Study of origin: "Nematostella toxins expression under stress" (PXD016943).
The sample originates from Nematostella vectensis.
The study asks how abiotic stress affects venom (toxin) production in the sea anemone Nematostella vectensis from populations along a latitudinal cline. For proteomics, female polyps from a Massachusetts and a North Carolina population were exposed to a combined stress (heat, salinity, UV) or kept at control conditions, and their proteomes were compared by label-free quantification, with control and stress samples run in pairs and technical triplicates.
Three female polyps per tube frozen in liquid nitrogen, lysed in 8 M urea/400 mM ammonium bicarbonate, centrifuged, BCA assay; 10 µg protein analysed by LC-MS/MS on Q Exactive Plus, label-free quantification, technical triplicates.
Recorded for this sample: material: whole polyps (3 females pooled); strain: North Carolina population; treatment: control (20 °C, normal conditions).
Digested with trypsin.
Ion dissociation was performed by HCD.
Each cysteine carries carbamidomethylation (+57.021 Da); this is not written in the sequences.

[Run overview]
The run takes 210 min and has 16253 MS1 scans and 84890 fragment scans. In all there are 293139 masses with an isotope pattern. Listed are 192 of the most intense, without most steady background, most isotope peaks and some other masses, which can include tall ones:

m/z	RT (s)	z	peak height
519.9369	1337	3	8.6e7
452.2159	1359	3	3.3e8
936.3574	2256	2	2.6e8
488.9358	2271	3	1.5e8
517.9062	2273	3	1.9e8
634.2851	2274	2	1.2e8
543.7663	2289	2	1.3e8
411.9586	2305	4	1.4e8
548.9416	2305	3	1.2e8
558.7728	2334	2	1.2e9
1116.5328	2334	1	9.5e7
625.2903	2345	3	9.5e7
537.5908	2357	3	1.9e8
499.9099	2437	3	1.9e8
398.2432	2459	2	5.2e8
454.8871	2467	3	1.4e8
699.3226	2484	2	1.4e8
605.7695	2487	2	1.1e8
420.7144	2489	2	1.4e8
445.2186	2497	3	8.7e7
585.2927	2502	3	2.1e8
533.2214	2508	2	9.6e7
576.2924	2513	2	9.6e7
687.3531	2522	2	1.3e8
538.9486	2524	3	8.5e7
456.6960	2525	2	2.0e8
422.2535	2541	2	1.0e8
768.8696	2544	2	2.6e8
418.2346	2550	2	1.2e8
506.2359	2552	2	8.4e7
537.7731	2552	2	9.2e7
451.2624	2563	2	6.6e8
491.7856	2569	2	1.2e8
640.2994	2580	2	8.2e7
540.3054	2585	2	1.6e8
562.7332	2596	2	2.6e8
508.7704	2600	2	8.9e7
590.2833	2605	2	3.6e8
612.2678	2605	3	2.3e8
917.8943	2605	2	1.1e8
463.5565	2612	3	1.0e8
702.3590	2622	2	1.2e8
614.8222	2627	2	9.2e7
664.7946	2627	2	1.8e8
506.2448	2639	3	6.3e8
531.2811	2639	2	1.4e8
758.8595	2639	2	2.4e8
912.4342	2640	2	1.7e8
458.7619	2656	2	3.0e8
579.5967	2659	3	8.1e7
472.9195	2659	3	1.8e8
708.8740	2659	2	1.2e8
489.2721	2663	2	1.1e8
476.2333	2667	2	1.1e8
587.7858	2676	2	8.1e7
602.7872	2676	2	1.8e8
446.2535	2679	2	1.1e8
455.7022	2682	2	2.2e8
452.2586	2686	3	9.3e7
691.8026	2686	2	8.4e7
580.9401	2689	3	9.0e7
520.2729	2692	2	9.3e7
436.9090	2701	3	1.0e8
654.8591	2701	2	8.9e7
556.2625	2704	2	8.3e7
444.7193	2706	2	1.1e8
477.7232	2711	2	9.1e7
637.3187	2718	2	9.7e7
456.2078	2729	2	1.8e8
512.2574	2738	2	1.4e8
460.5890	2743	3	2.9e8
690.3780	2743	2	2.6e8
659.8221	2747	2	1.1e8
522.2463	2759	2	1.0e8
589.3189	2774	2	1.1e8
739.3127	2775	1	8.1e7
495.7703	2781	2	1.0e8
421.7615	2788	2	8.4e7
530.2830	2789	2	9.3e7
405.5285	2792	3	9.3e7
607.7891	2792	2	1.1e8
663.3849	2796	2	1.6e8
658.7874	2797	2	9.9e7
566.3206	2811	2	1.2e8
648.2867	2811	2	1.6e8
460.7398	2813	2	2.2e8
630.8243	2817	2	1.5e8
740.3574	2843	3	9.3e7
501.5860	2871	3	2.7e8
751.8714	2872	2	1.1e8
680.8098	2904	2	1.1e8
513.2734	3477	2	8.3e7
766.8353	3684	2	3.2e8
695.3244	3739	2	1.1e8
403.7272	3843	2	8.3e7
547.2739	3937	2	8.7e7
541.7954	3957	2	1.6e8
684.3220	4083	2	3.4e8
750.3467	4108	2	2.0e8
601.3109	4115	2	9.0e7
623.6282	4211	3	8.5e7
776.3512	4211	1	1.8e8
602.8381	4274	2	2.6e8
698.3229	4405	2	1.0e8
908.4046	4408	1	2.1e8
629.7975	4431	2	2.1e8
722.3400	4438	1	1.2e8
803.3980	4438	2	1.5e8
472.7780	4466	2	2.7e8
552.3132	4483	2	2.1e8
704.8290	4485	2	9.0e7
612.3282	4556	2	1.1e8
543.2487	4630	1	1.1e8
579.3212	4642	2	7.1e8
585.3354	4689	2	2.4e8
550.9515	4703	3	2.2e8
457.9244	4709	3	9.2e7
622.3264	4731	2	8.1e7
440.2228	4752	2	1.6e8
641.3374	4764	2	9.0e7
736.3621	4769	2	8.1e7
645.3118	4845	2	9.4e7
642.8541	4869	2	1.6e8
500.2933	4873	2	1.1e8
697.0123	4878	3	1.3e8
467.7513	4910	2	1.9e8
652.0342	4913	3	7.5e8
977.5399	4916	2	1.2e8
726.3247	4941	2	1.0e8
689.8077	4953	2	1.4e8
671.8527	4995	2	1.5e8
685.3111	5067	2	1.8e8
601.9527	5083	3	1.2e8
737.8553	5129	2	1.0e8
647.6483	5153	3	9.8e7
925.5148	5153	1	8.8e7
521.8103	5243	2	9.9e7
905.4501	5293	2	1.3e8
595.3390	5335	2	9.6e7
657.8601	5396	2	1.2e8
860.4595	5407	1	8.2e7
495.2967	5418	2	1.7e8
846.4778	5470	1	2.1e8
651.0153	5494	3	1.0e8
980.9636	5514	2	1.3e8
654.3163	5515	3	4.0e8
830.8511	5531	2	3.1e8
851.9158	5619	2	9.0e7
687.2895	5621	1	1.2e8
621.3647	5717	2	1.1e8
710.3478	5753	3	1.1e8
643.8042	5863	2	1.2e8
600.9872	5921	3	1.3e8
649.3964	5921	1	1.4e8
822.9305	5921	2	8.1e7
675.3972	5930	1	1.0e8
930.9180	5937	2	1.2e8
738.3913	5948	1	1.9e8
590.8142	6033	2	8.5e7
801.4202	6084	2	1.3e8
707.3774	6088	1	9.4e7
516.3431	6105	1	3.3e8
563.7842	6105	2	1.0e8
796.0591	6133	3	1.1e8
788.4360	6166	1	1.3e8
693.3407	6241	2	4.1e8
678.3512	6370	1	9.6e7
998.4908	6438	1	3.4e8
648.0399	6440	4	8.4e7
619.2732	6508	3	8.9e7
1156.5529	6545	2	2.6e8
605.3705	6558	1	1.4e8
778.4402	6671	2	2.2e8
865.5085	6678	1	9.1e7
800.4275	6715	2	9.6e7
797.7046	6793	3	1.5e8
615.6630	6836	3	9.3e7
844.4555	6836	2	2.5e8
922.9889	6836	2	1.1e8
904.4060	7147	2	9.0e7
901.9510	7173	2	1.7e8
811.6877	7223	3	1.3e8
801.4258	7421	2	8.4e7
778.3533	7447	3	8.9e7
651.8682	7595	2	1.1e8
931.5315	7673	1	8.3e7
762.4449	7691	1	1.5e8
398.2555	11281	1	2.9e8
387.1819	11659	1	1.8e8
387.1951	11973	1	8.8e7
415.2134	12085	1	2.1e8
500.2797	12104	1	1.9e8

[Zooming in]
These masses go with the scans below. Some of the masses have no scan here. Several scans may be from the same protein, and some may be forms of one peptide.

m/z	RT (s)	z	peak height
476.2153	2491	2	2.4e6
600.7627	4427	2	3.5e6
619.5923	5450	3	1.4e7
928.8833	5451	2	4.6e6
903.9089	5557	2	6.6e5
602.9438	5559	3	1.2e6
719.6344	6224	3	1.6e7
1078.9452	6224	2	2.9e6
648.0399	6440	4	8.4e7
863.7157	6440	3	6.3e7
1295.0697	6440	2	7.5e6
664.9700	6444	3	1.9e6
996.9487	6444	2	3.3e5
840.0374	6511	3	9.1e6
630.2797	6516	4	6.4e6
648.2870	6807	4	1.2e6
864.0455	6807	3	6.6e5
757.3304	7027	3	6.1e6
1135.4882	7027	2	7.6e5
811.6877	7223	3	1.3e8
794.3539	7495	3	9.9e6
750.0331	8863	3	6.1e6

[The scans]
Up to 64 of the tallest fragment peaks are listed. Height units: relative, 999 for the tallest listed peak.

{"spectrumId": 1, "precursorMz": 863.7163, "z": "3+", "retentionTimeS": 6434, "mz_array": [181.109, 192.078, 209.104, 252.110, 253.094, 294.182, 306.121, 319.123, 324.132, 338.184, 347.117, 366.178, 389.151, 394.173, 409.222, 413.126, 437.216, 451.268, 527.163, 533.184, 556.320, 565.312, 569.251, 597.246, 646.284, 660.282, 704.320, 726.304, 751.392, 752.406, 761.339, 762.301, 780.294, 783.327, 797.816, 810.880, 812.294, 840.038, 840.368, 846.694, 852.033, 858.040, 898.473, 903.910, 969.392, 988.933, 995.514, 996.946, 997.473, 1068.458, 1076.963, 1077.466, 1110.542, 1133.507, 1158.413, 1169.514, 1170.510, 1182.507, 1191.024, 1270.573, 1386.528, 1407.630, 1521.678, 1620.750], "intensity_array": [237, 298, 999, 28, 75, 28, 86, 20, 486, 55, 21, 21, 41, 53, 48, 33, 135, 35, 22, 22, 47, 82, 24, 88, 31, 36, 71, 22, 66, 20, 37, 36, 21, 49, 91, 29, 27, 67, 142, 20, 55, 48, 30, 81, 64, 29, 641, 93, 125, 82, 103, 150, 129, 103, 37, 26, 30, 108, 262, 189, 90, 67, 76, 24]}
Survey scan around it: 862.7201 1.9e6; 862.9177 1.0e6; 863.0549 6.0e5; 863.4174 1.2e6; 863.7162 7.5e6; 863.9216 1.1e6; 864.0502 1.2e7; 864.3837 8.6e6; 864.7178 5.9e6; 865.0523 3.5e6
Peptide: AHDLCWGEVNHCDPFWNLYR
Assignment confidence: firm, 99%
Runners-up: n/a
Protein: Phospholipase A2-like central domain-containing protein (NEMVEDRAFT_v1g148607, A7T773)
Assigned peaks: 181.11 is a2 | 209.10 is b2 | 252.11 is int. NH | 253.09 is int. HD | 306.12 is b3-H2O | 319.12 is int. CW-CO | 324.13 is b3 | 338.18 is y2 | 347.12 is int. CW | 366.18 is int. HDL | 389.15 is int. DLC | 409.22 is a4 | 413.13 is int. HCD | 437.22 is b4 | 451.27 is y3 | 533.18 is int. CWGE | 565.31 is y4 | 569.25 is a5 | 597.25 is b5 | 660.28 is b11++ | 704.32 is y10++ | 751.39 is y5 | 761.34 is y11++ | 783.33 is b6 | 797.82 is b13++ | 810.88 is y12++ | 840.04 is y19+++ | 840.37 is y19+++ iso1 | 858.04 is precursor-NH3+++ | 903.91 is y14++ | 969.39 is b8 | 995.51 is y7 | 996.95 is y15++ | 1068.46 is b9 | 1076.96 is y16++ | 1077.47 is y16++ iso1 | 1110.54 is y8 | 1133.51 is y17++ | 1182.51 is b10 | 1191.02 is y18++ | 1270.57 is y9 | 1407.63 is y10 | 1521.68 is y11 | 1620.75 is y12

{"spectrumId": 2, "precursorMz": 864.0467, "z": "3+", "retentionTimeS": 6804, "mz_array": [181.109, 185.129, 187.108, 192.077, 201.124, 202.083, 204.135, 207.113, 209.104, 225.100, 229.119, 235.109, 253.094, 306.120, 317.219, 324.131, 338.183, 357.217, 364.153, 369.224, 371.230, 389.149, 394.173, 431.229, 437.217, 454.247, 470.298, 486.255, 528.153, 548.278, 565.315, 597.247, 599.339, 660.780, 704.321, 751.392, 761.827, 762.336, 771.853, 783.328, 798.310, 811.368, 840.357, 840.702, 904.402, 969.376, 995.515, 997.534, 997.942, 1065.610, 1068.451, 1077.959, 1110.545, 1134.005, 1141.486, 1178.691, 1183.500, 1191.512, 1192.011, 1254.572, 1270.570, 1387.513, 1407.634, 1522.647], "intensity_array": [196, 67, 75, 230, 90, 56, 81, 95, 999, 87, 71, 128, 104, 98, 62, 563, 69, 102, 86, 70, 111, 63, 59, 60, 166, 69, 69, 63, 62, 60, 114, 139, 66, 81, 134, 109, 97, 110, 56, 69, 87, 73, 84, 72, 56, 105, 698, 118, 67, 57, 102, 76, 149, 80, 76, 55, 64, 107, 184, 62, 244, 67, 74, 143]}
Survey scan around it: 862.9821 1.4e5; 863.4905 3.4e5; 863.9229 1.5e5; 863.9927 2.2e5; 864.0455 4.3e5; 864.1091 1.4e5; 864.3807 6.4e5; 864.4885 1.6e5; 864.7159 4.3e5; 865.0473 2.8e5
Against scan 1, the neutral mass is about 0.99 Da heavier. Recurring here: that scan's y2, y4, y5, y7, y8, y9, y10 and y10++. Shifted by that mass, divided by the ion's charge: scan 1's b10 to 1183.50, b11++ to 660.78, b13++ to 798.31, y11 to 1522.65, y11++ to 761.83.
Peptide: AHDLCWGEVN[Deamidated]HCDPFWNLYR
Assignment confidence: firm, 99%
Runners-up: n/a
Protein: Phospholipase A2-like central domain-containing protein (NEMVEDRAFT_v1g148607, A7T773)
Assigned peaks: 181.11 is a2 | 201.12 is int. DL-CO | 209.10 is b2 | 225.10 is int. HD-CO | 229.12 is int. DL | 253.09 is int. HD | 306.12 is b3-H2O | 324.13 is b3 | 338.18 is y2 | 389.15 is int. DLC | 437.22 is b4 | 528.15 is int. N[Deamidated]HCD | 548.28 is y4-NH3 | 565.32 is y4 | 597.25 is b5 | 660.78 is b11++ | 704.32 is y10++ | 751.39 is y5 | 761.83 is y11++ | 783.33 is b6 | 798.31 is b13++ | 811.37 is y12++ | 840.36 is b7 | 904.40 is y14++ | 995.52 is y7 | 1068.45 is b9 | 1110.55 is y8 | 1134.01 is y17++ | 1183.50 is b10 | 1191.51 is y18++ | 1192.01 is y18++ iso1 | 1270.57 is y9 | 1407.63 is y10 | 1522.65 is y11

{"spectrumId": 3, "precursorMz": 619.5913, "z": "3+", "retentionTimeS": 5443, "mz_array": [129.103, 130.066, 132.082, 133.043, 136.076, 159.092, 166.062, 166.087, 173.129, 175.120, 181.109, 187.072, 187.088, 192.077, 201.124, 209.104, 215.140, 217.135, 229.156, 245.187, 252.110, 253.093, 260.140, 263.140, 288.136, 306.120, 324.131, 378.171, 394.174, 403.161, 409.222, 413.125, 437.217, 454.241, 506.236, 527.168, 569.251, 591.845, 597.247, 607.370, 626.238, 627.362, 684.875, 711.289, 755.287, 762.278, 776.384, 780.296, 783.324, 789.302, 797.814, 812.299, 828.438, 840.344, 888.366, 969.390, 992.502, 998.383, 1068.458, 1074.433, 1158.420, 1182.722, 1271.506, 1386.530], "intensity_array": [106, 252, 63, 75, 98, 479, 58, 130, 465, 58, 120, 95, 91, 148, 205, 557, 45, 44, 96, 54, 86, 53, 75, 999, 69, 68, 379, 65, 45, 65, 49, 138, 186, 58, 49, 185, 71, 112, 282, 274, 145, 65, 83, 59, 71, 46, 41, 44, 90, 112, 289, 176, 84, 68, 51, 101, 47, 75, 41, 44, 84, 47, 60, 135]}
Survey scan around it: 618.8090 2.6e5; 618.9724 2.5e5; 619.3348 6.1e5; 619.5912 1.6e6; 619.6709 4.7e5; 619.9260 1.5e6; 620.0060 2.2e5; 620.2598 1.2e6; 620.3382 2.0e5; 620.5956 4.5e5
Compared with scan 1, the neutral mass is about 732.38 Da lighter. Recurring here: scan 1's b2, b3, b4, b5, b6, b8, b9 and b13++. Shifted by that mass: that scan's y7 to 263.14 (y2 here), y8 to 378.17 (y3 here), y11 to 789.30 (y6 here), y12 to 888.37 (y7 here).
Peptide: AHDLCWGEVNHCDPF
Assignment confidence: firm, 99%
Runners-up: n/a
Protein: Phospholipase A2-like central domain-containing protein (NEMVEDRAFT_v1g148607, A7T773)
Assigned peaks: 133.04 is imm C(cam) | 159.09 is imm W | 166.09 is y1 | 181.11 is a2 | 187.07 is int. GE | 209.10 is b2 | 252.11 is int. NH | 253.09 is int. HD | 263.14 is y2 | 306.12 is b3-H2O | 324.13 is b3 | 378.17 is y3 | 409.22 is a4 | 413.13 is int. HCD | 437.22 is b4 | 527.17 is int. NHCD | 569.25 is a5 | 597.25 is b5 | 783.32 is b6 | 789.30 is y6 | 797.81 is b13++ | 840.34 is b7 | 888.37 is y7 | 969.39 is b8 | 1068.46 is b9 | 1074.43 is y9

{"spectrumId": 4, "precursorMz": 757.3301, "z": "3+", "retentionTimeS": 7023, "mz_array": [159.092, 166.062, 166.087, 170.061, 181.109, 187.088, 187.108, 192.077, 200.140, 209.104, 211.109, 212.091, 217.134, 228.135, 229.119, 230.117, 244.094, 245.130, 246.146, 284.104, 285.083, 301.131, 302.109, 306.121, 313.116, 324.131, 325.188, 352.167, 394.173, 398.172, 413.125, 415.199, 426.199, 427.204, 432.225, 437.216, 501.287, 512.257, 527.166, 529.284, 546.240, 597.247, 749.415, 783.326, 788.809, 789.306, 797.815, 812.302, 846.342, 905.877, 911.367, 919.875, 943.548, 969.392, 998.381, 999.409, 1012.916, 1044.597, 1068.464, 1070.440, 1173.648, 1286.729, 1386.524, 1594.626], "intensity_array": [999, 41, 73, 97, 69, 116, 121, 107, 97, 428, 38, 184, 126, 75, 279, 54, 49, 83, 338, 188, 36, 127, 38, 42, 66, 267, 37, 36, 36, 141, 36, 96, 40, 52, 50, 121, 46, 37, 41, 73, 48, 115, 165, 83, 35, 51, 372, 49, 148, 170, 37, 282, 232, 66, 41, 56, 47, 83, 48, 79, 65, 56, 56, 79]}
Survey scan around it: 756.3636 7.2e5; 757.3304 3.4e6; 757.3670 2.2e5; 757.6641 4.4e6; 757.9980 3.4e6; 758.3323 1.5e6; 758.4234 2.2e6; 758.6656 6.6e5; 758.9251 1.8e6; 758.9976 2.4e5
Relative to scan 1, this peptide measures about 319.16 Da lighter. The peaks in common include scan 1's b2, b3, b4, b5, b6, b8, b9 and b13++. Moved by the same mass: scan 1's y4 to 246.15 (y2 here), y5 to 432.23 (y3 here).
Peptide: AHDLCWGEVNHCDPFWNL
Assignment confidence: firm, 99%
Runners-up: n/a
Protein: Phospholipase A2-like central domain-containing protein (NEMVEDRAFT_v1g148607, A7T773)
Assigned peaks: 159.09 is imm W | 181.11 is a2 | 209.10 is b2 | 217.13 is int. PF-CO | 228.14 is y2-H2O | 229.12 is y2-NH3 | 245.13 is int. PF | 246.15 is y2 | 301.13 is int. WN | 306.12 is b3-H2O | 324.13 is b3 | 413.13 is int. HCD | 415.20 is y3-NH3 | 432.23 is y3 | 437.22 is b4 | 527.17 is int. NHCD | 546.24 is int. DPFW | 597.25 is b5 | 783.33 is b6 | 788.81 is b13-H2O++ | 789.31 is b13-NH3++ | 797.82 is b13++ | 846.34 is b14++ | 911.37 is b15-NH3++ | 919.88 is b15++ | 969.39 is b8 | 1012.92 is b16++ | 1068.46 is b9 | 1594.63 is b13

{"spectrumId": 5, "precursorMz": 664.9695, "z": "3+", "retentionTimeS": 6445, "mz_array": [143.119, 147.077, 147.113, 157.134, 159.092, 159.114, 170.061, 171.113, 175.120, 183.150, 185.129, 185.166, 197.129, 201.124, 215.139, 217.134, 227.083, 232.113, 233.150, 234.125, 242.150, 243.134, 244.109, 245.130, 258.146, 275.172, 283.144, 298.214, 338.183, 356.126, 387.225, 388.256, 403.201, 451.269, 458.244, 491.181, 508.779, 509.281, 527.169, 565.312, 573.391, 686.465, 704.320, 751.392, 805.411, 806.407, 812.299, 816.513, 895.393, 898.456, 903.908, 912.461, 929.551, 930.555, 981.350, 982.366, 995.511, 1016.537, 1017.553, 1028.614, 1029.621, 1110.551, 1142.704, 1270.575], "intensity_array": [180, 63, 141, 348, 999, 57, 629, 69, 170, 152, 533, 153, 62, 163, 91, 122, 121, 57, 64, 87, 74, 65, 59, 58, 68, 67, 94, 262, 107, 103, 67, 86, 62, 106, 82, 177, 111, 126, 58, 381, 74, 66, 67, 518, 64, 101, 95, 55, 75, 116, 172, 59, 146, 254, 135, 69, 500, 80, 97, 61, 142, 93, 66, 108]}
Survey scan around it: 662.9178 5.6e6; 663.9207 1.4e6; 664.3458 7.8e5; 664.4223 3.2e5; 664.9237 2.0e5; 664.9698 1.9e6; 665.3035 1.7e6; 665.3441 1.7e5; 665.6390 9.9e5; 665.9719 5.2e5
Against scan 1, this peptide measures about 596.24 Da lighter. Recurring here: that scan's y3, y4, y5, y7, y8, y9, y10++ and y14++.
Peptide: WGEVNHCDPFWNLYR
Assignment confidence: firm, 99%
Runners-up: n/a
Protein: Phospholipase A2-like central domain-containing protein (NEMVEDRAFT_v1g148607, A7T773)
Assigned peaks: 159.09 is imm W | 175.12 is y1 | 244.11 is b2 | 338.18 is y2 | 451.27 is y3 | 491.18 is b8-NH3++ | 527.17 is int. NHCD | 565.31 is y4 | 704.32 is y10++ | 751.39 is y5 | 895.39 is y14-NH3++ | 898.46 is y6 | 903.91 is y14++ | 981.35 is b8-NH3 | 995.51 is y7 | 1110.55 is y8 | 1270.58 is y9

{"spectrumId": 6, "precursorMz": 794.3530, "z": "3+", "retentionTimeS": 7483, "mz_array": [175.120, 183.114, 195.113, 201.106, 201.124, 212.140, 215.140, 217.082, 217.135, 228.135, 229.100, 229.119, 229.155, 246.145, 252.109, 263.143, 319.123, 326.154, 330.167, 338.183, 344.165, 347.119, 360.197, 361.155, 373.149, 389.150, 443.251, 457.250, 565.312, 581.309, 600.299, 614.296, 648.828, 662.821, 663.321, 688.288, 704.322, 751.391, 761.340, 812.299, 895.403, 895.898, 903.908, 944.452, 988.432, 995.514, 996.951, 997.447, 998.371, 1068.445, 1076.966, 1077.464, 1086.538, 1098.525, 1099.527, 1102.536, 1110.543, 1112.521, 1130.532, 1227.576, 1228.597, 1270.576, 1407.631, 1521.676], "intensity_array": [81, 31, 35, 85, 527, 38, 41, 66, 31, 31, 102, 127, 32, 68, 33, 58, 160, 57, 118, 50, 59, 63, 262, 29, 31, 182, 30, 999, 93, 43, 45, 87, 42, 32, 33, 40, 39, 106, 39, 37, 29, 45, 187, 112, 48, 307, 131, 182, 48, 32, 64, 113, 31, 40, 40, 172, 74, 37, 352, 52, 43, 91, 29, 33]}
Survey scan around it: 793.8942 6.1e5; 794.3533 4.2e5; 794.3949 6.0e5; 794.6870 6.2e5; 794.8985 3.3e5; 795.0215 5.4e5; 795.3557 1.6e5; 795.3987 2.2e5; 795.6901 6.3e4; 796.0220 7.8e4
Against scan 1, the neutral mass is about 208.09 Da lighter. Shared peaks include that scan's y9, y10, y10++, y11, y11++, y14++, y15++ and y16++. Shifted by that mass: that scan's b4 to 229.12 (b2 here), b5 to 389.15 (b3 here).
Peptide: DLCWGEVNHCDPFWNLYR
Assignment confidence: firm, 99%
Runners-up: n/a
Protein: Phospholipase A2-like central domain-containing protein (NEMVEDRAFT_v1g148607, A7T773)
Assigned peaks: 175.12 is y1 | 201.12 is a2 | 229.12 is b2 | 338.18 is y2 | 361.16 is a3 | 389.15 is b3 | 565.31 is y4 | 704.32 is y10++ | 751.39 is y5 | 761.34 is y11++ | 895.40 is y14-NH3++ | 895.90 is y14-NH3++ iso1 | 903.91 is y14++ | 988.43 is y15-NH3++ | 995.51 is y7 | 996.95 is y15++ | 997.45 is y15++ iso1 | 1068.45 is y16-NH3++ | 1076.97 is y16++ | 1077.46 is y16++ iso1 | 1110.54 is y8 | 1270.58 is y9 | 1407.63 is y10 | 1521.68 is y11

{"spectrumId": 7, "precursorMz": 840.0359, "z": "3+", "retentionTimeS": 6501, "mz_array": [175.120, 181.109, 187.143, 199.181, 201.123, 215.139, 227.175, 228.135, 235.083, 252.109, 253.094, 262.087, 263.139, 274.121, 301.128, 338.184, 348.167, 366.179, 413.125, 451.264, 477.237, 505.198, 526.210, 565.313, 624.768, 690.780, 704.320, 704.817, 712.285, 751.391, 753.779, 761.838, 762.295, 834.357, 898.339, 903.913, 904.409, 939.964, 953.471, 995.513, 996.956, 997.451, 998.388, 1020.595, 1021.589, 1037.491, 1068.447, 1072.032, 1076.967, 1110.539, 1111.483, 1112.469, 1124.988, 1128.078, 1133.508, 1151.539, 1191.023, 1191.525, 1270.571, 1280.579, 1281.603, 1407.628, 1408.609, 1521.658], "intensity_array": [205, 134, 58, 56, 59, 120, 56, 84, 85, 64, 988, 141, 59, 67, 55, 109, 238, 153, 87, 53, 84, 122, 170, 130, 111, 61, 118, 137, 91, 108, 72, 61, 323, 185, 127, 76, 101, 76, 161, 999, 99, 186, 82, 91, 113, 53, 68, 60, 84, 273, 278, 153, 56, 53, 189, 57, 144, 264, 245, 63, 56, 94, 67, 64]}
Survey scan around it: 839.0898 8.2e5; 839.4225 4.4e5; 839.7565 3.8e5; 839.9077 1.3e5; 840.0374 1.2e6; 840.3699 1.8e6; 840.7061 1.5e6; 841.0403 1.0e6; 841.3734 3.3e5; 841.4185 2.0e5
Compared with scan 1, this peptide measures about 71.04 Da lighter. The peaks in common include that scan's y10, y10++, y11, y14++, y15++, y16++, y17++ and y18++. Moved by the same mass, divided by the ion's charge: that scan's b3 to 253.09 (b2 here), b4 to 366.18 (b3 here), b5 to 526.21 (b4 here), b6 to 712.29 (b5 here), b11++ to 624.77 (b10++ here).
Peptide: HDLCWGEVNHCDPFWNLYR
Assignment confidence: firm, 99%
Runners-up: n/a
Protein: Phospholipase A2-like central domain-containing protein (NEMVEDRAFT_v1g148607, A7T773)
Assigned peaks: 175.12 is y1 | 228.14 is int. NL | 235.08 is b2-H2O | 252.11 is int. NH | 253.09 is b2 | 274.12 is int. LC | 301.13 is int. WN | 338.18 is y2 | 348.17 is b3-H2O | 366.18 is b3 | 413.13 is int. HCD | 451.26 is y3 | 526.21 is b4 | 565.31 is y4 | 624.77 is b10++ | 704.32 is y10++ | 704.82 is y10++ iso1 | 712.29 is b5 | 751.39 is y5 | 753.78 is b12-NH3++ | 762.30 is b12++ | 834.36 is precursor-NH3+++ | 903.91 is y14++ | 904.41 is y14++ iso1 | 995.51 is y7 | 996.96 is y15++ | 997.45 is y15++ iso1 | 1068.45 is y16-NH3++ | 1076.97 is y16++ | 1110.54 is y8 | 1124.99 is y17-NH3++ | 1133.51 is y17++ | 1191.02 is y18++ | 1191.53 is y18++ iso1 | 1270.57 is y9 | 1407.63 is y10 | 1521.66 is y11

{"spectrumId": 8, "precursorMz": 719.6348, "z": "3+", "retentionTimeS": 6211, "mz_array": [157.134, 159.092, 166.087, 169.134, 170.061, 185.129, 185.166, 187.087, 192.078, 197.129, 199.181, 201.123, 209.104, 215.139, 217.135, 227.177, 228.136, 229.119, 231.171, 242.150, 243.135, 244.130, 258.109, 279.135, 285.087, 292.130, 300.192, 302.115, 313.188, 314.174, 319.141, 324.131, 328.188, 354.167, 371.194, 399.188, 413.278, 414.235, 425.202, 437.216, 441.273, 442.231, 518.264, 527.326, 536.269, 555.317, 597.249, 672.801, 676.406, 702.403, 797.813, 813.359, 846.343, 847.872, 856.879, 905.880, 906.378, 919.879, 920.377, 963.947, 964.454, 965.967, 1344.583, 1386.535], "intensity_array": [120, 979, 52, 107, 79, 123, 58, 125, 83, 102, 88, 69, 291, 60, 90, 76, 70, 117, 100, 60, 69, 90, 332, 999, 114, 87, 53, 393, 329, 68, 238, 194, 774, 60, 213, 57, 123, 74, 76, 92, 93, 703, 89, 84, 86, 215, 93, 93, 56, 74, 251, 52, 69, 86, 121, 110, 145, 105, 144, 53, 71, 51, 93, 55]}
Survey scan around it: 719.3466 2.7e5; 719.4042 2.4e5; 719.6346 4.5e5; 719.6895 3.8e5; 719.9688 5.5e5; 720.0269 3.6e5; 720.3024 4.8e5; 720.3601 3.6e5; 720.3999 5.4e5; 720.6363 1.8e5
Compared with scan 4, this peptide measures about 113.09 Da lighter. The peaks in common include that scan's b2, b3, b4, b5, b13++, b14++ and b15++. Moved by the same mass: scan 4's y3 to 319.14 (y2 here).
Peptide: AHDLCWGEVNHCDPFWN
Assignment confidence: good, 90%
Runners-up: n/a
Protein: Phospholipase A2-like central domain-containing protein (NEMVEDRAFT_v1g148607, A7T773)
Assigned peaks: 159.09 is imm W | 209.10 is b2 | 302.12 is y2-NH3 | 319.14 is y2 | 324.13 is b3 | 437.22 is b4 | 597.25 is b5 | 797.81 is b13++ | 846.34 is b14++ | 919.88 is b15++ | 920.38 is b15++ iso1

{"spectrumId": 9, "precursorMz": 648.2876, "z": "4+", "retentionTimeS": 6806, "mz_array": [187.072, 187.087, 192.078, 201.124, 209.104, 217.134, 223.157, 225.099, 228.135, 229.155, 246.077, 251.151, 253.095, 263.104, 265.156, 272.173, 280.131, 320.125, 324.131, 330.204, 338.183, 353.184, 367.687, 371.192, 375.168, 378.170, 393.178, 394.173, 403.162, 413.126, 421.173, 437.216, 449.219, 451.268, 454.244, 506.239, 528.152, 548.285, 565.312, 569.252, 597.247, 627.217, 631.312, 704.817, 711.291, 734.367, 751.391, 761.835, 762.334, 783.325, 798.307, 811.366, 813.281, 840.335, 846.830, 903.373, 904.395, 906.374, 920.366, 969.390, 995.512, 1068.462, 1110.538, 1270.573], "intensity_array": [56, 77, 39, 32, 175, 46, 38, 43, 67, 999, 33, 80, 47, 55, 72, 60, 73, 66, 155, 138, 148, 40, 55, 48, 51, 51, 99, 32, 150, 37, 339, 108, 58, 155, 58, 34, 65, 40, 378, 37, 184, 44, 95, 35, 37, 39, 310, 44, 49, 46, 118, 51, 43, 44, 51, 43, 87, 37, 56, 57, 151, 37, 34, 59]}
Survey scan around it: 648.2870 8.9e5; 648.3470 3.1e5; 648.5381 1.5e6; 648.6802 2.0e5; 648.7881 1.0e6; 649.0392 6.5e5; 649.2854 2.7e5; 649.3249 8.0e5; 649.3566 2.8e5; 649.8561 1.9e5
The same neutral mass as scan 2, in a different charge state and at about the same time. The peaks in common include that scan's y4, y5, y7, y8, y9, y11++, y12++ and y14++.
Peptide: AHDLCWGEVN[Deamidated]HCDPFWNLYR
Assignment confidence: good, 90%
Runners-up: n/a
Protein: Phospholipase A2-like central domain-containing protein (NEMVEDRAFT_v1g148607, A7T773)
Assigned peaks: 187.07 is int. GE | 209.10 is b2 | 225.10 is int. HD-CO | 228.14 is int. NL | 253.10 is int. HD | 324.13 is b3 | 338.18 is y2 | 367.69 is y5-NH3++ | 413.13 is int. N[Deamidated]HC | 437.22 is b4 | 451.27 is y3 | 528.15 is int. N[Deamidated]HCD | 548.29 is y4-NH3 | 565.31 is y4 | 569.25 is a5 | 597.25 is b5 | 734.37 is y5-NH3 | 751.39 is y5 | 761.84 is y11++ | 762.33 is y11++ iso1 | 783.33 is b6 | 798.31 is b13++ | 811.37 is y12++ | 846.83 is b14++ | 904.40 is y14++ | 920.37 is b15++ | 969.39 is b8 | 995.51 is y7 | 1068.46 is b9 | 1110.54 is y8 | 1270.57 is y9

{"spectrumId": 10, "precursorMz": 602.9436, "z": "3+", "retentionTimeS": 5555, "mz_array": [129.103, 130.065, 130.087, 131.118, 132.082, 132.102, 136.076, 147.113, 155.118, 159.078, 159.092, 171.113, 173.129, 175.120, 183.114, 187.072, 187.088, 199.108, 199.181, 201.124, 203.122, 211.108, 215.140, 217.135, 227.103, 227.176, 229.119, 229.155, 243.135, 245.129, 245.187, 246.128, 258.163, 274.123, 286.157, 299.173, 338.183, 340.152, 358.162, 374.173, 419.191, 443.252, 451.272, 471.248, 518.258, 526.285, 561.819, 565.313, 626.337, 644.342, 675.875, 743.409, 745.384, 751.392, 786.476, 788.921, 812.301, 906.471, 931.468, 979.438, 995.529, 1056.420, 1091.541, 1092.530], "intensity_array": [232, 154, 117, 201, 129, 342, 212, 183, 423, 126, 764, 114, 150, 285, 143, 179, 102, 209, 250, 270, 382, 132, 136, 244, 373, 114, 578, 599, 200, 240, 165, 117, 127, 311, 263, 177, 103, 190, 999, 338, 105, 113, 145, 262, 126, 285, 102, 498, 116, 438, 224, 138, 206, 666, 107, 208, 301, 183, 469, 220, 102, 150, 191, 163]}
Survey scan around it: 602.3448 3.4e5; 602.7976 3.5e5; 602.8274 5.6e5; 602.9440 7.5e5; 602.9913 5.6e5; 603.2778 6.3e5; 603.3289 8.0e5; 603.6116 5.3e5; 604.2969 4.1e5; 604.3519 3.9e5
Against scan 5, the neutral mass is about 186.08 Da lighter. The peaks in common include scan 5's y1, y2, y3, y4 and y5.
Peptide: GEVNHCDPFWNLYR
Assignment confidence: firm, 99%
Runners-up: n/a
Protein: Phospholipase A2-like central domain-containing protein (NEMVEDRAFT_v1g148607, A7T773)
Assigned peaks: 136.08 is imm Y | 159.08 is a2 | 159.09 is imm W | 175.12 is y1 | 187.07 is b2 | 338.18 is y2 | 451.27 is y3 | 565.31 is y4 | 751.39 is y5 | 812.30 is b7 | 1056.42 is b9 | 1092.53 is y8-H2O

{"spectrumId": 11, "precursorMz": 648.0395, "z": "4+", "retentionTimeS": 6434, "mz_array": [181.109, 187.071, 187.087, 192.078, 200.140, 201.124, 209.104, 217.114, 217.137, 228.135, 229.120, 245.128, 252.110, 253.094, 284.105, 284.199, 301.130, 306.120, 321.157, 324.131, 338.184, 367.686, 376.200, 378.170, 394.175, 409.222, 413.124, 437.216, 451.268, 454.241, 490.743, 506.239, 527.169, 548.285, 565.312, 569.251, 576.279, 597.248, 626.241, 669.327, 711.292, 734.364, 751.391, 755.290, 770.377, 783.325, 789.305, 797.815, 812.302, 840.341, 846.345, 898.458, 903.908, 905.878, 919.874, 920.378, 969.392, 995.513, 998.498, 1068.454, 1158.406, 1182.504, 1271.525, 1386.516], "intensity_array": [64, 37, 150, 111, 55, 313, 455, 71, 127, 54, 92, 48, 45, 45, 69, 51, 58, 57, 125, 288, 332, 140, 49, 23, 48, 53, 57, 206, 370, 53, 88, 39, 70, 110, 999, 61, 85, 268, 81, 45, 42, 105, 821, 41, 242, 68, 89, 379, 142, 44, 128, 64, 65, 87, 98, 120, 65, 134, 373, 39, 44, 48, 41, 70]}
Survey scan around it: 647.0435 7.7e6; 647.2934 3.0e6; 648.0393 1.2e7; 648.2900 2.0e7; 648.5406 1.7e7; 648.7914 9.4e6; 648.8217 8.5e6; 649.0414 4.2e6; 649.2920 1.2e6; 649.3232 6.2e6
The same neutral mass as scan 1, at another charge and at about the same time. Recurring here: scan 1's b10, b13++, y2, y3, y4, y5, y7 and y14++.
Peptide: AHDLCWGEVNHCDPFWNLYR
Assignment confidence: firm, 99%
Runners-up: n/a
Protein: Phospholipase A2-like central domain-containing protein (NEMVEDRAFT_v1g148607, A7T773)
Assigned peaks: 181.11 is a2 | 187.07 is int. GE | 200.14 is int. NL-CO | 201.12 is int. DL-CO | 209.10 is b2 | 228.14 is int. NL | 229.12 is int. DL | 245.13 is int. PF | 252.11 is int. NH | 253.09 is int. HD | 301.13 is int. WN | 306.12 is b3-H2O | 321.16 is y2-NH3 | 324.13 is b3 | 338.18 is y2 | 367.69 is y5-NH3++ | 376.20 is y5++ | 409.22 is a4 | 413.12 is int. HCD | 437.22 is b4 | 451.27 is y3 | 527.17 is int. NHCD | 548.29 is y4-NH3 | 565.31 is y4 | 569.25 is a5 | 597.25 is b5 | 734.36 is y5-NH3 | 751.39 is y5 | 783.33 is b6 | 789.31 is b13-NH3++ | 797.82 is b13++ | 840.34 is b7 | 846.35 is b14++ | 898.46 is y6 | 903.91 is y14++ | 919.87 is b15++ | 920.38 is b15++ iso1 | 969.39 is b8 | 995.51 is y7 | 1068.45 is b9 | 1182.50 is b10

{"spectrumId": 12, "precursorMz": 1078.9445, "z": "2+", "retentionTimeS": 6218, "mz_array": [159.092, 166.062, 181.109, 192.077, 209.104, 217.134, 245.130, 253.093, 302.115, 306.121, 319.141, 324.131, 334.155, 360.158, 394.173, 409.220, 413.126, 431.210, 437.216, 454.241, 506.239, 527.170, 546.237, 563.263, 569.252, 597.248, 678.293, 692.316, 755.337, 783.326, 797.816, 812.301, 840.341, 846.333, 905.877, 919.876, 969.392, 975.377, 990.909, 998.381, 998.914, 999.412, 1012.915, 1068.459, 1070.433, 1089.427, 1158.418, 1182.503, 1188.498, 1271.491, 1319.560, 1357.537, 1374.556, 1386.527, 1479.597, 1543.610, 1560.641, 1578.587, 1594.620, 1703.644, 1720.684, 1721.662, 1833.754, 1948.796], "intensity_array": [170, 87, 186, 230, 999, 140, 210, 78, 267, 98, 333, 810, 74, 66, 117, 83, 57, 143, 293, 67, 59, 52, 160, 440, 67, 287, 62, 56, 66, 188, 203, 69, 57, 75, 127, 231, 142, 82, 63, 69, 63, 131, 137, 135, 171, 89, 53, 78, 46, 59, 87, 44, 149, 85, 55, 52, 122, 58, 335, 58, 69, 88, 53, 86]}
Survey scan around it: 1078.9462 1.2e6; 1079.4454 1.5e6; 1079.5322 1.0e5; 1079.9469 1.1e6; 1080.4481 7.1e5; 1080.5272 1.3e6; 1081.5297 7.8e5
Same neutral mass as scan 8, at another charge and at about the same time. The peaks in common include that scan's b2, b3, b4, b5, b13++, b14++, b15++ and y2.
Peptide: AHDLCWGEVNHCDPFWN
Assignment confidence: firm, 99%
Runners-up: n/a
Protein: Phospholipase A2-like central domain-containing protein (NEMVEDRAFT_v1g148607, A7T773)
Assigned peaks: 159.09 is imm W | 181.11 is a2 | 209.10 is b2 | 217.13 is int. PF-CO | 245.13 is int. PF | 253.09 is int. HD | 302.12 is y2-NH3 | 306.12 is b3-H2O | 319.14 is y2 | 324.13 is b3 | 334.16 is int. FW | 360.16 is int. DPF | 409.22 is a4 | 413.13 is int. HCD | 431.21 is int. PFW | 437.22 is b4 | 527.17 is int. NHCD | 546.24 is y4-NH3 | 563.26 is y4 | 569.25 is a5 | 597.25 is b5 | 678.29 is y5 | 755.34 is a6 | 783.33 is b6 | 797.82 is b13++ | 840.34 is b7 | 846.33 is b14++ | 919.88 is b15++ | 969.39 is b8 | 975.38 is y7 | 1012.92 is b16++ | 1068.46 is b9 | 1070.43 is precursor-NH3++ | 1089.43 is y8 | 1182.50 is b10 | 1188.50 is y9 | 1319.56 is b11 | 1357.54 is y11-NH3 | 1374.56 is y11 | 1479.60 is b12 | 1543.61 is y12-NH3 | 1560.64 is y12 | 1594.62 is b13 | 1703.64 is y13-NH3 | 1720.68 is y13 | 1833.75 is y14 | 1948.80 is y15

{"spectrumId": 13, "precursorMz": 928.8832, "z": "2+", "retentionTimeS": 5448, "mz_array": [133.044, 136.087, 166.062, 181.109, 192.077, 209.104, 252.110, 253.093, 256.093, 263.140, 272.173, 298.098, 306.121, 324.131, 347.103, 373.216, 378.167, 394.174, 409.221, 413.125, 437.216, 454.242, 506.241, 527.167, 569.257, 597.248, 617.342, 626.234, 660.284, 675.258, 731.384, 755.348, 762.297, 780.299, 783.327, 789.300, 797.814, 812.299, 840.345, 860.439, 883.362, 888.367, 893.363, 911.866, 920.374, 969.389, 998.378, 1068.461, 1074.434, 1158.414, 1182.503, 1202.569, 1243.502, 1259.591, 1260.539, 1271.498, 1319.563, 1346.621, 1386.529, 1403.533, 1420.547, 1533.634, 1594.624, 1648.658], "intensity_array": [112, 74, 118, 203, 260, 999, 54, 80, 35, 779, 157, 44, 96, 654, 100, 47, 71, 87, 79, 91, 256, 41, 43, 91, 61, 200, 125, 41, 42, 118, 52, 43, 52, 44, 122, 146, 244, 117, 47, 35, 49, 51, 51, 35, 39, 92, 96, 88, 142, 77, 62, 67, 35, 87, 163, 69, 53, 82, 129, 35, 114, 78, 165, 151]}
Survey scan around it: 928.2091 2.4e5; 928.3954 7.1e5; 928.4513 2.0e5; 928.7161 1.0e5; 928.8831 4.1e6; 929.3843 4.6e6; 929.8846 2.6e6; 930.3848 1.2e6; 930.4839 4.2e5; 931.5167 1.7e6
The same neutral mass as scan 3, in a different charge state and at about the same time. Recurring here: scan 3's b8, b9, b13++, y2, y3, y6, y7 and y9.
Peptide: AHDLCWGEVNHCDPF
Assignment confidence: firm, 99%
Runners-up: n/a
Protein: Phospholipase A2-like central domain-containing protein (NEMVEDRAFT_v1g148607, A7T773)
Assigned peaks: 133.04 is imm C(cam) | 181.11 is a2 | 209.10 is b2 | 252.11 is int. NH | 253.09 is int. HD | 263.14 is y2 | 298.10 is int. HC | 306.12 is b3-H2O | 324.13 is b3 | 378.17 is y3 | 409.22 is a4 | 413.13 is int. HCD | 437.22 is b4 | 527.17 is int. NHCD | 597.25 is b5 | 660.28 is b11++ | 675.26 is y5 | 783.33 is b6 | 789.30 is y6 | 797.81 is b13++ | 840.35 is b7 | 888.37 is y7 | 893.36 is y14++ | 920.37 is precursor-NH3++ | 969.39 is b8 | 1068.46 is b9 | 1074.43 is y9 | 1182.50 is b10 | 1319.56 is b11 | 1420.55 is y11 | 1533.63 is y12 | 1594.62 is b13 | 1648.66 is y13

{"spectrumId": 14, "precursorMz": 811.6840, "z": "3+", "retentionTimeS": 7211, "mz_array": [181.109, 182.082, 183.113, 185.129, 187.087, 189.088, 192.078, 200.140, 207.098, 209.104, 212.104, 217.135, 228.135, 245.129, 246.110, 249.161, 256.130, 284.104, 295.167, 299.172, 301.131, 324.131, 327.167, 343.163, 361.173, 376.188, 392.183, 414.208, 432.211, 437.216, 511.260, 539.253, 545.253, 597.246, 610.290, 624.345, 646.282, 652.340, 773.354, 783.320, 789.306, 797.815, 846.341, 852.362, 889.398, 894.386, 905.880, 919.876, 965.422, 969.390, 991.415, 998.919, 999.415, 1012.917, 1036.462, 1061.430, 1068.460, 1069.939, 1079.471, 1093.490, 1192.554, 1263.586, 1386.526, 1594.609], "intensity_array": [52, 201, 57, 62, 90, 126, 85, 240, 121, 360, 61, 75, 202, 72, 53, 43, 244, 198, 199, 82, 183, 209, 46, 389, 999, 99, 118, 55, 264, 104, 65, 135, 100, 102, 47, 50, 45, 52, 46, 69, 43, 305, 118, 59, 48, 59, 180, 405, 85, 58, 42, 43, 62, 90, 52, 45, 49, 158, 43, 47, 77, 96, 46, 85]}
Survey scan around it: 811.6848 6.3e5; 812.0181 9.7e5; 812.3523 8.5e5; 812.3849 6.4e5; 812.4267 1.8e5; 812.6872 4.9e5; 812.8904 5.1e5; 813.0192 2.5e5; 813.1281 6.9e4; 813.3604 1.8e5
Compared with scan 1, the neutral mass is about 156.10 Da lighter. The peaks in common include scan 1's b2, b3, b4, b5, b6, b8, b9 and b13++. Shifted by that mass, divided by the ion's charge: scan 1's y2 to 182.08 (y1 here), y3 to 295.17 (y2 here), y16++ to 998.92 (y15++ here).
Peptide: AHDLCWGEVNHCDPFWNLY
Assignment confidence: firm, 99%
Runners-up: n/a
Protein: Phospholipase A2-like central domain-containing protein (NEMVEDRAFT_v1g148607, A7T773)
Assigned peaks: 181.11 is a2 | 182.08 is y1 | 209.10 is b2 | 295.17 is y2 | 324.13 is b3 | 343.16 is int. EVN | 392.18 is y3-NH3 | 437.22 is b4 | 545.25 is int. PFWN | 597.25 is b5 | 783.32 is b6 | 789.31 is b13-NH3++ | 797.82 is b13++ | 846.34 is b14++ | 919.88 is b15++ | 969.39 is b8 | 998.92 is y15++ | 999.42 is y15++ iso1 | 1012.92 is b16++ | 1061.43 is b17-NH3++ | 1068.46 is b9 | 1069.94 is b17++ | 1594.61 is b13

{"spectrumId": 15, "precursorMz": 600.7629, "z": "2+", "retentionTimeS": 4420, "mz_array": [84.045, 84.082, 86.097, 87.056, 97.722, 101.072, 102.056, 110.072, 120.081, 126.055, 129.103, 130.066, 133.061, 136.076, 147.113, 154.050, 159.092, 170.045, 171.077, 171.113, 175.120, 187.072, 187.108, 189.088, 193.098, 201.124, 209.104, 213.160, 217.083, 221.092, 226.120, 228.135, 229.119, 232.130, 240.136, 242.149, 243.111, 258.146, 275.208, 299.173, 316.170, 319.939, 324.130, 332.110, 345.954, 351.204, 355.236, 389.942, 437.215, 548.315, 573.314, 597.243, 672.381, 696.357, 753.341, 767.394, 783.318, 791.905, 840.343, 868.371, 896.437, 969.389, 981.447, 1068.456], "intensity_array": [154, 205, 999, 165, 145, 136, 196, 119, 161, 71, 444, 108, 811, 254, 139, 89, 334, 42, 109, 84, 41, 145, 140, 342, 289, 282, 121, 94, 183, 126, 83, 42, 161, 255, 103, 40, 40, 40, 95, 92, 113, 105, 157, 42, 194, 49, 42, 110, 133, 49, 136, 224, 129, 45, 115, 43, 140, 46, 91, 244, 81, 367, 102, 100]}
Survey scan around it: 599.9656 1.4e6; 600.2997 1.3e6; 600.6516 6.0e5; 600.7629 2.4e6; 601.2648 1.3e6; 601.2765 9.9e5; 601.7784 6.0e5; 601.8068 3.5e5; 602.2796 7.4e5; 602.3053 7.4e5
Relative to scan 13, this peptide measures about 656.24 Da lighter. Recurring here: scan 13's b2, b3, b4, b5, b6, b7, b8 and b9. Shifted by that mass: that scan's y6 to 133.06 (y1 here), y7 to 232.13 (y2 here).
Peptide: AHDLCWGEVN
Assignment confidence: firm, 99%
Runners-up: n/a
Protein: Phospholipase A2-like central domain-containing protein (NEMVEDRAFT_v1g148607, A7T773)
Assigned peaks: 84.05 is imm E-H2O | 86.10 is imm L/I | 87.06 is imm N | 102.06 is imm E | 110.07 is imm H | 133.06 is y1 | 159.09 is imm W | 209.10 is b2 | 232.13 is y2 | 324.13 is b3 | 437.22 is b4 | 597.24 is b5 | 783.32 is b6 | 840.34 is b7 | 969.39 is b8 | 1068.46 is b9

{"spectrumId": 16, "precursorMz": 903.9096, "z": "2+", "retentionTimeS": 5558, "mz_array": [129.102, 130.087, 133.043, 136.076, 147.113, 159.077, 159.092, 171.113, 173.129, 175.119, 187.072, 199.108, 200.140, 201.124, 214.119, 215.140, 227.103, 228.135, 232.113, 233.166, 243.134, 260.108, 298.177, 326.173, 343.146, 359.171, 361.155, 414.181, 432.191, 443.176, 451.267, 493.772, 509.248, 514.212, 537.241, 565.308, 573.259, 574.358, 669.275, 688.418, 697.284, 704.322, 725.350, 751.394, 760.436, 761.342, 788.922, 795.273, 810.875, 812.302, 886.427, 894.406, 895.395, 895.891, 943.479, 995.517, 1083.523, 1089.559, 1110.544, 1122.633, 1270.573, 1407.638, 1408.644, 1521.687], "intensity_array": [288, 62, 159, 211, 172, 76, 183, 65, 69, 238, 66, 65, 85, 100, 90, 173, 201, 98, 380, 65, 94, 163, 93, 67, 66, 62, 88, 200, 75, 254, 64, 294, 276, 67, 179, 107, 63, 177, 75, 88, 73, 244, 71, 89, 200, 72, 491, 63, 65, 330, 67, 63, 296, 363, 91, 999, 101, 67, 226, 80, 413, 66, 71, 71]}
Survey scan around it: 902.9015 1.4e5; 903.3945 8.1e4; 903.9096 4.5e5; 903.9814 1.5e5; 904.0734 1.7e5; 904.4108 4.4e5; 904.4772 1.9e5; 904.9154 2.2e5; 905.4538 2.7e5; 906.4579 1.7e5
Same neutral mass as scan 10, in a different charge state and at about the same time. Recurring here: that scan's b2, b7, y1, y3, y4 and y5.
Peptide: GEVNHCDPFWNLYR
Assignment confidence: firm, 99%
Runners-up: n/a
Protein: Phospholipase A2-like central domain-containing protein (NEMVEDRAFT_v1g148607, A7T773)
Assigned peaks: 133.04 is imm C(cam) | 136.08 is imm Y | 159.08 is a2 | 159.09 is imm W | 175.12 is y1 | 187.07 is b2 | 200.14 is int. NL-CO | 214.12 is int. VN | 228.14 is int. NL | 451.27 is y3 | 509.25 is a5 | 537.24 is b5 | 565.31 is y4 | 697.28 is b6 | 704.32 is y10++ | 751.39 is y5 | 761.34 is y11++ | 795.27 is b7-NH3 | 810.88 is y12++ | 812.30 is b7 | 895.40 is precursor-NH3++ | 895.89 is precursor-NH3++ iso1 | 995.52 is y7 | 1110.54 is y8 | 1270.57 is y9 | 1407.64 is y10 | 1408.64 is y10 iso1 | 1521.69 is y11

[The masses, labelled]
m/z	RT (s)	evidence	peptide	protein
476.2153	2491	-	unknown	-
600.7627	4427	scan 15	AHDLCWGEVN	Phospholipase A2-like central domain-containing protein (A7T773)
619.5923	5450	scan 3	AHDLCWGEVNHCDPF	Phospholipase A2-like central domain-containing protein (A7T773)
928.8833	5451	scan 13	AHDLCWGEVNHCDPF	Phospholipase A2-like central domain-containing protein (A7T773)
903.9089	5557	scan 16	GEVNHCDPFWNLYR	Phospholipase A2-like central domain-containing protein (A7T773)
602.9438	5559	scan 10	GEVNHCDPFWNLYR	Phospholipase A2-like central domain-containing protein (A7T773)
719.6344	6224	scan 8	AHDLCWGEVNHCDPFWN	Phospholipase A2-like central domain-containing protein (A7T773)
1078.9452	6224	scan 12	AHDLCWGEVNHCDPFWN	Phospholipase A2-like central domain-containing protein (A7T773)
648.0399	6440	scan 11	AHDLCWGEVNHCDPFWNLYR	Phospholipase A2-like central domain-containing protein (A7T773)
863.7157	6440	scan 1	AHDLCWGEVNHCDPFWNLYR	Phospholipase A2-like central domain-containing protein (A7T773)
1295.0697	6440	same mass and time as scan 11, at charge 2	AHDLCWGEVNHCDPFWNLYR	Phospholipase A2-like central domain-containing protein (A7T773)
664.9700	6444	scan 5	WGEVNHCDPFWNLYR	Phospholipase A2-like central domain-containing protein (A7T773)
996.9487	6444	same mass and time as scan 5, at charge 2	WGEVNHCDPFWNLYR	Phospholipase A2-like central domain-containing protein (A7T773)
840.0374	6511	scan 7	HDLCWGEVNHCDPFWNLYR	Phospholipase A2-like central domain-containing protein (A7T773)
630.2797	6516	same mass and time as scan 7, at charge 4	HDLCWGEVNHCDPFWNLYR	Phospholipase A2-like central domain-containing protein (A7T773)
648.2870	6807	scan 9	AHDLCWGEVN[Deamidated]HCDPFWNLYR	Phospholipase A2-like central domain-containing protein (A7T773)
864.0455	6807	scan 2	AHDLCWGEVN[Deamidated]HCDPFWNLYR	Phospholipase A2-like central domain-containing protein (A7T773)
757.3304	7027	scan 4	AHDLCWGEVNHCDPFWNL	Phospholipase A2-like central domain-containing protein (A7T773)
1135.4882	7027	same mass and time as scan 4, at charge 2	AHDLCWGEVNHCDPFWNL	Phospholipase A2-like central domain-containing protein (A7T773)
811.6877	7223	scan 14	AHDLCWGEVNHCDPFWNLY	Phospholipase A2-like central domain-containing protein (A7T773)
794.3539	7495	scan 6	DLCWGEVNHCDPFWNLYR	Phospholipase A2-like central domain-containing protein (A7T773)
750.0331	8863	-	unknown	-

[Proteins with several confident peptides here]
- Scans 1, 2, 3, 4, 5, 6, 7, 8, 9, 10, 11, 12, 13, 14, 15 and 16: 10 peptides of Phospholipase A2-like central domain-containing protein (NEMVEDRAFT_v1g148607, A7T773). These scans cover residues 42-61 of its 82 residues.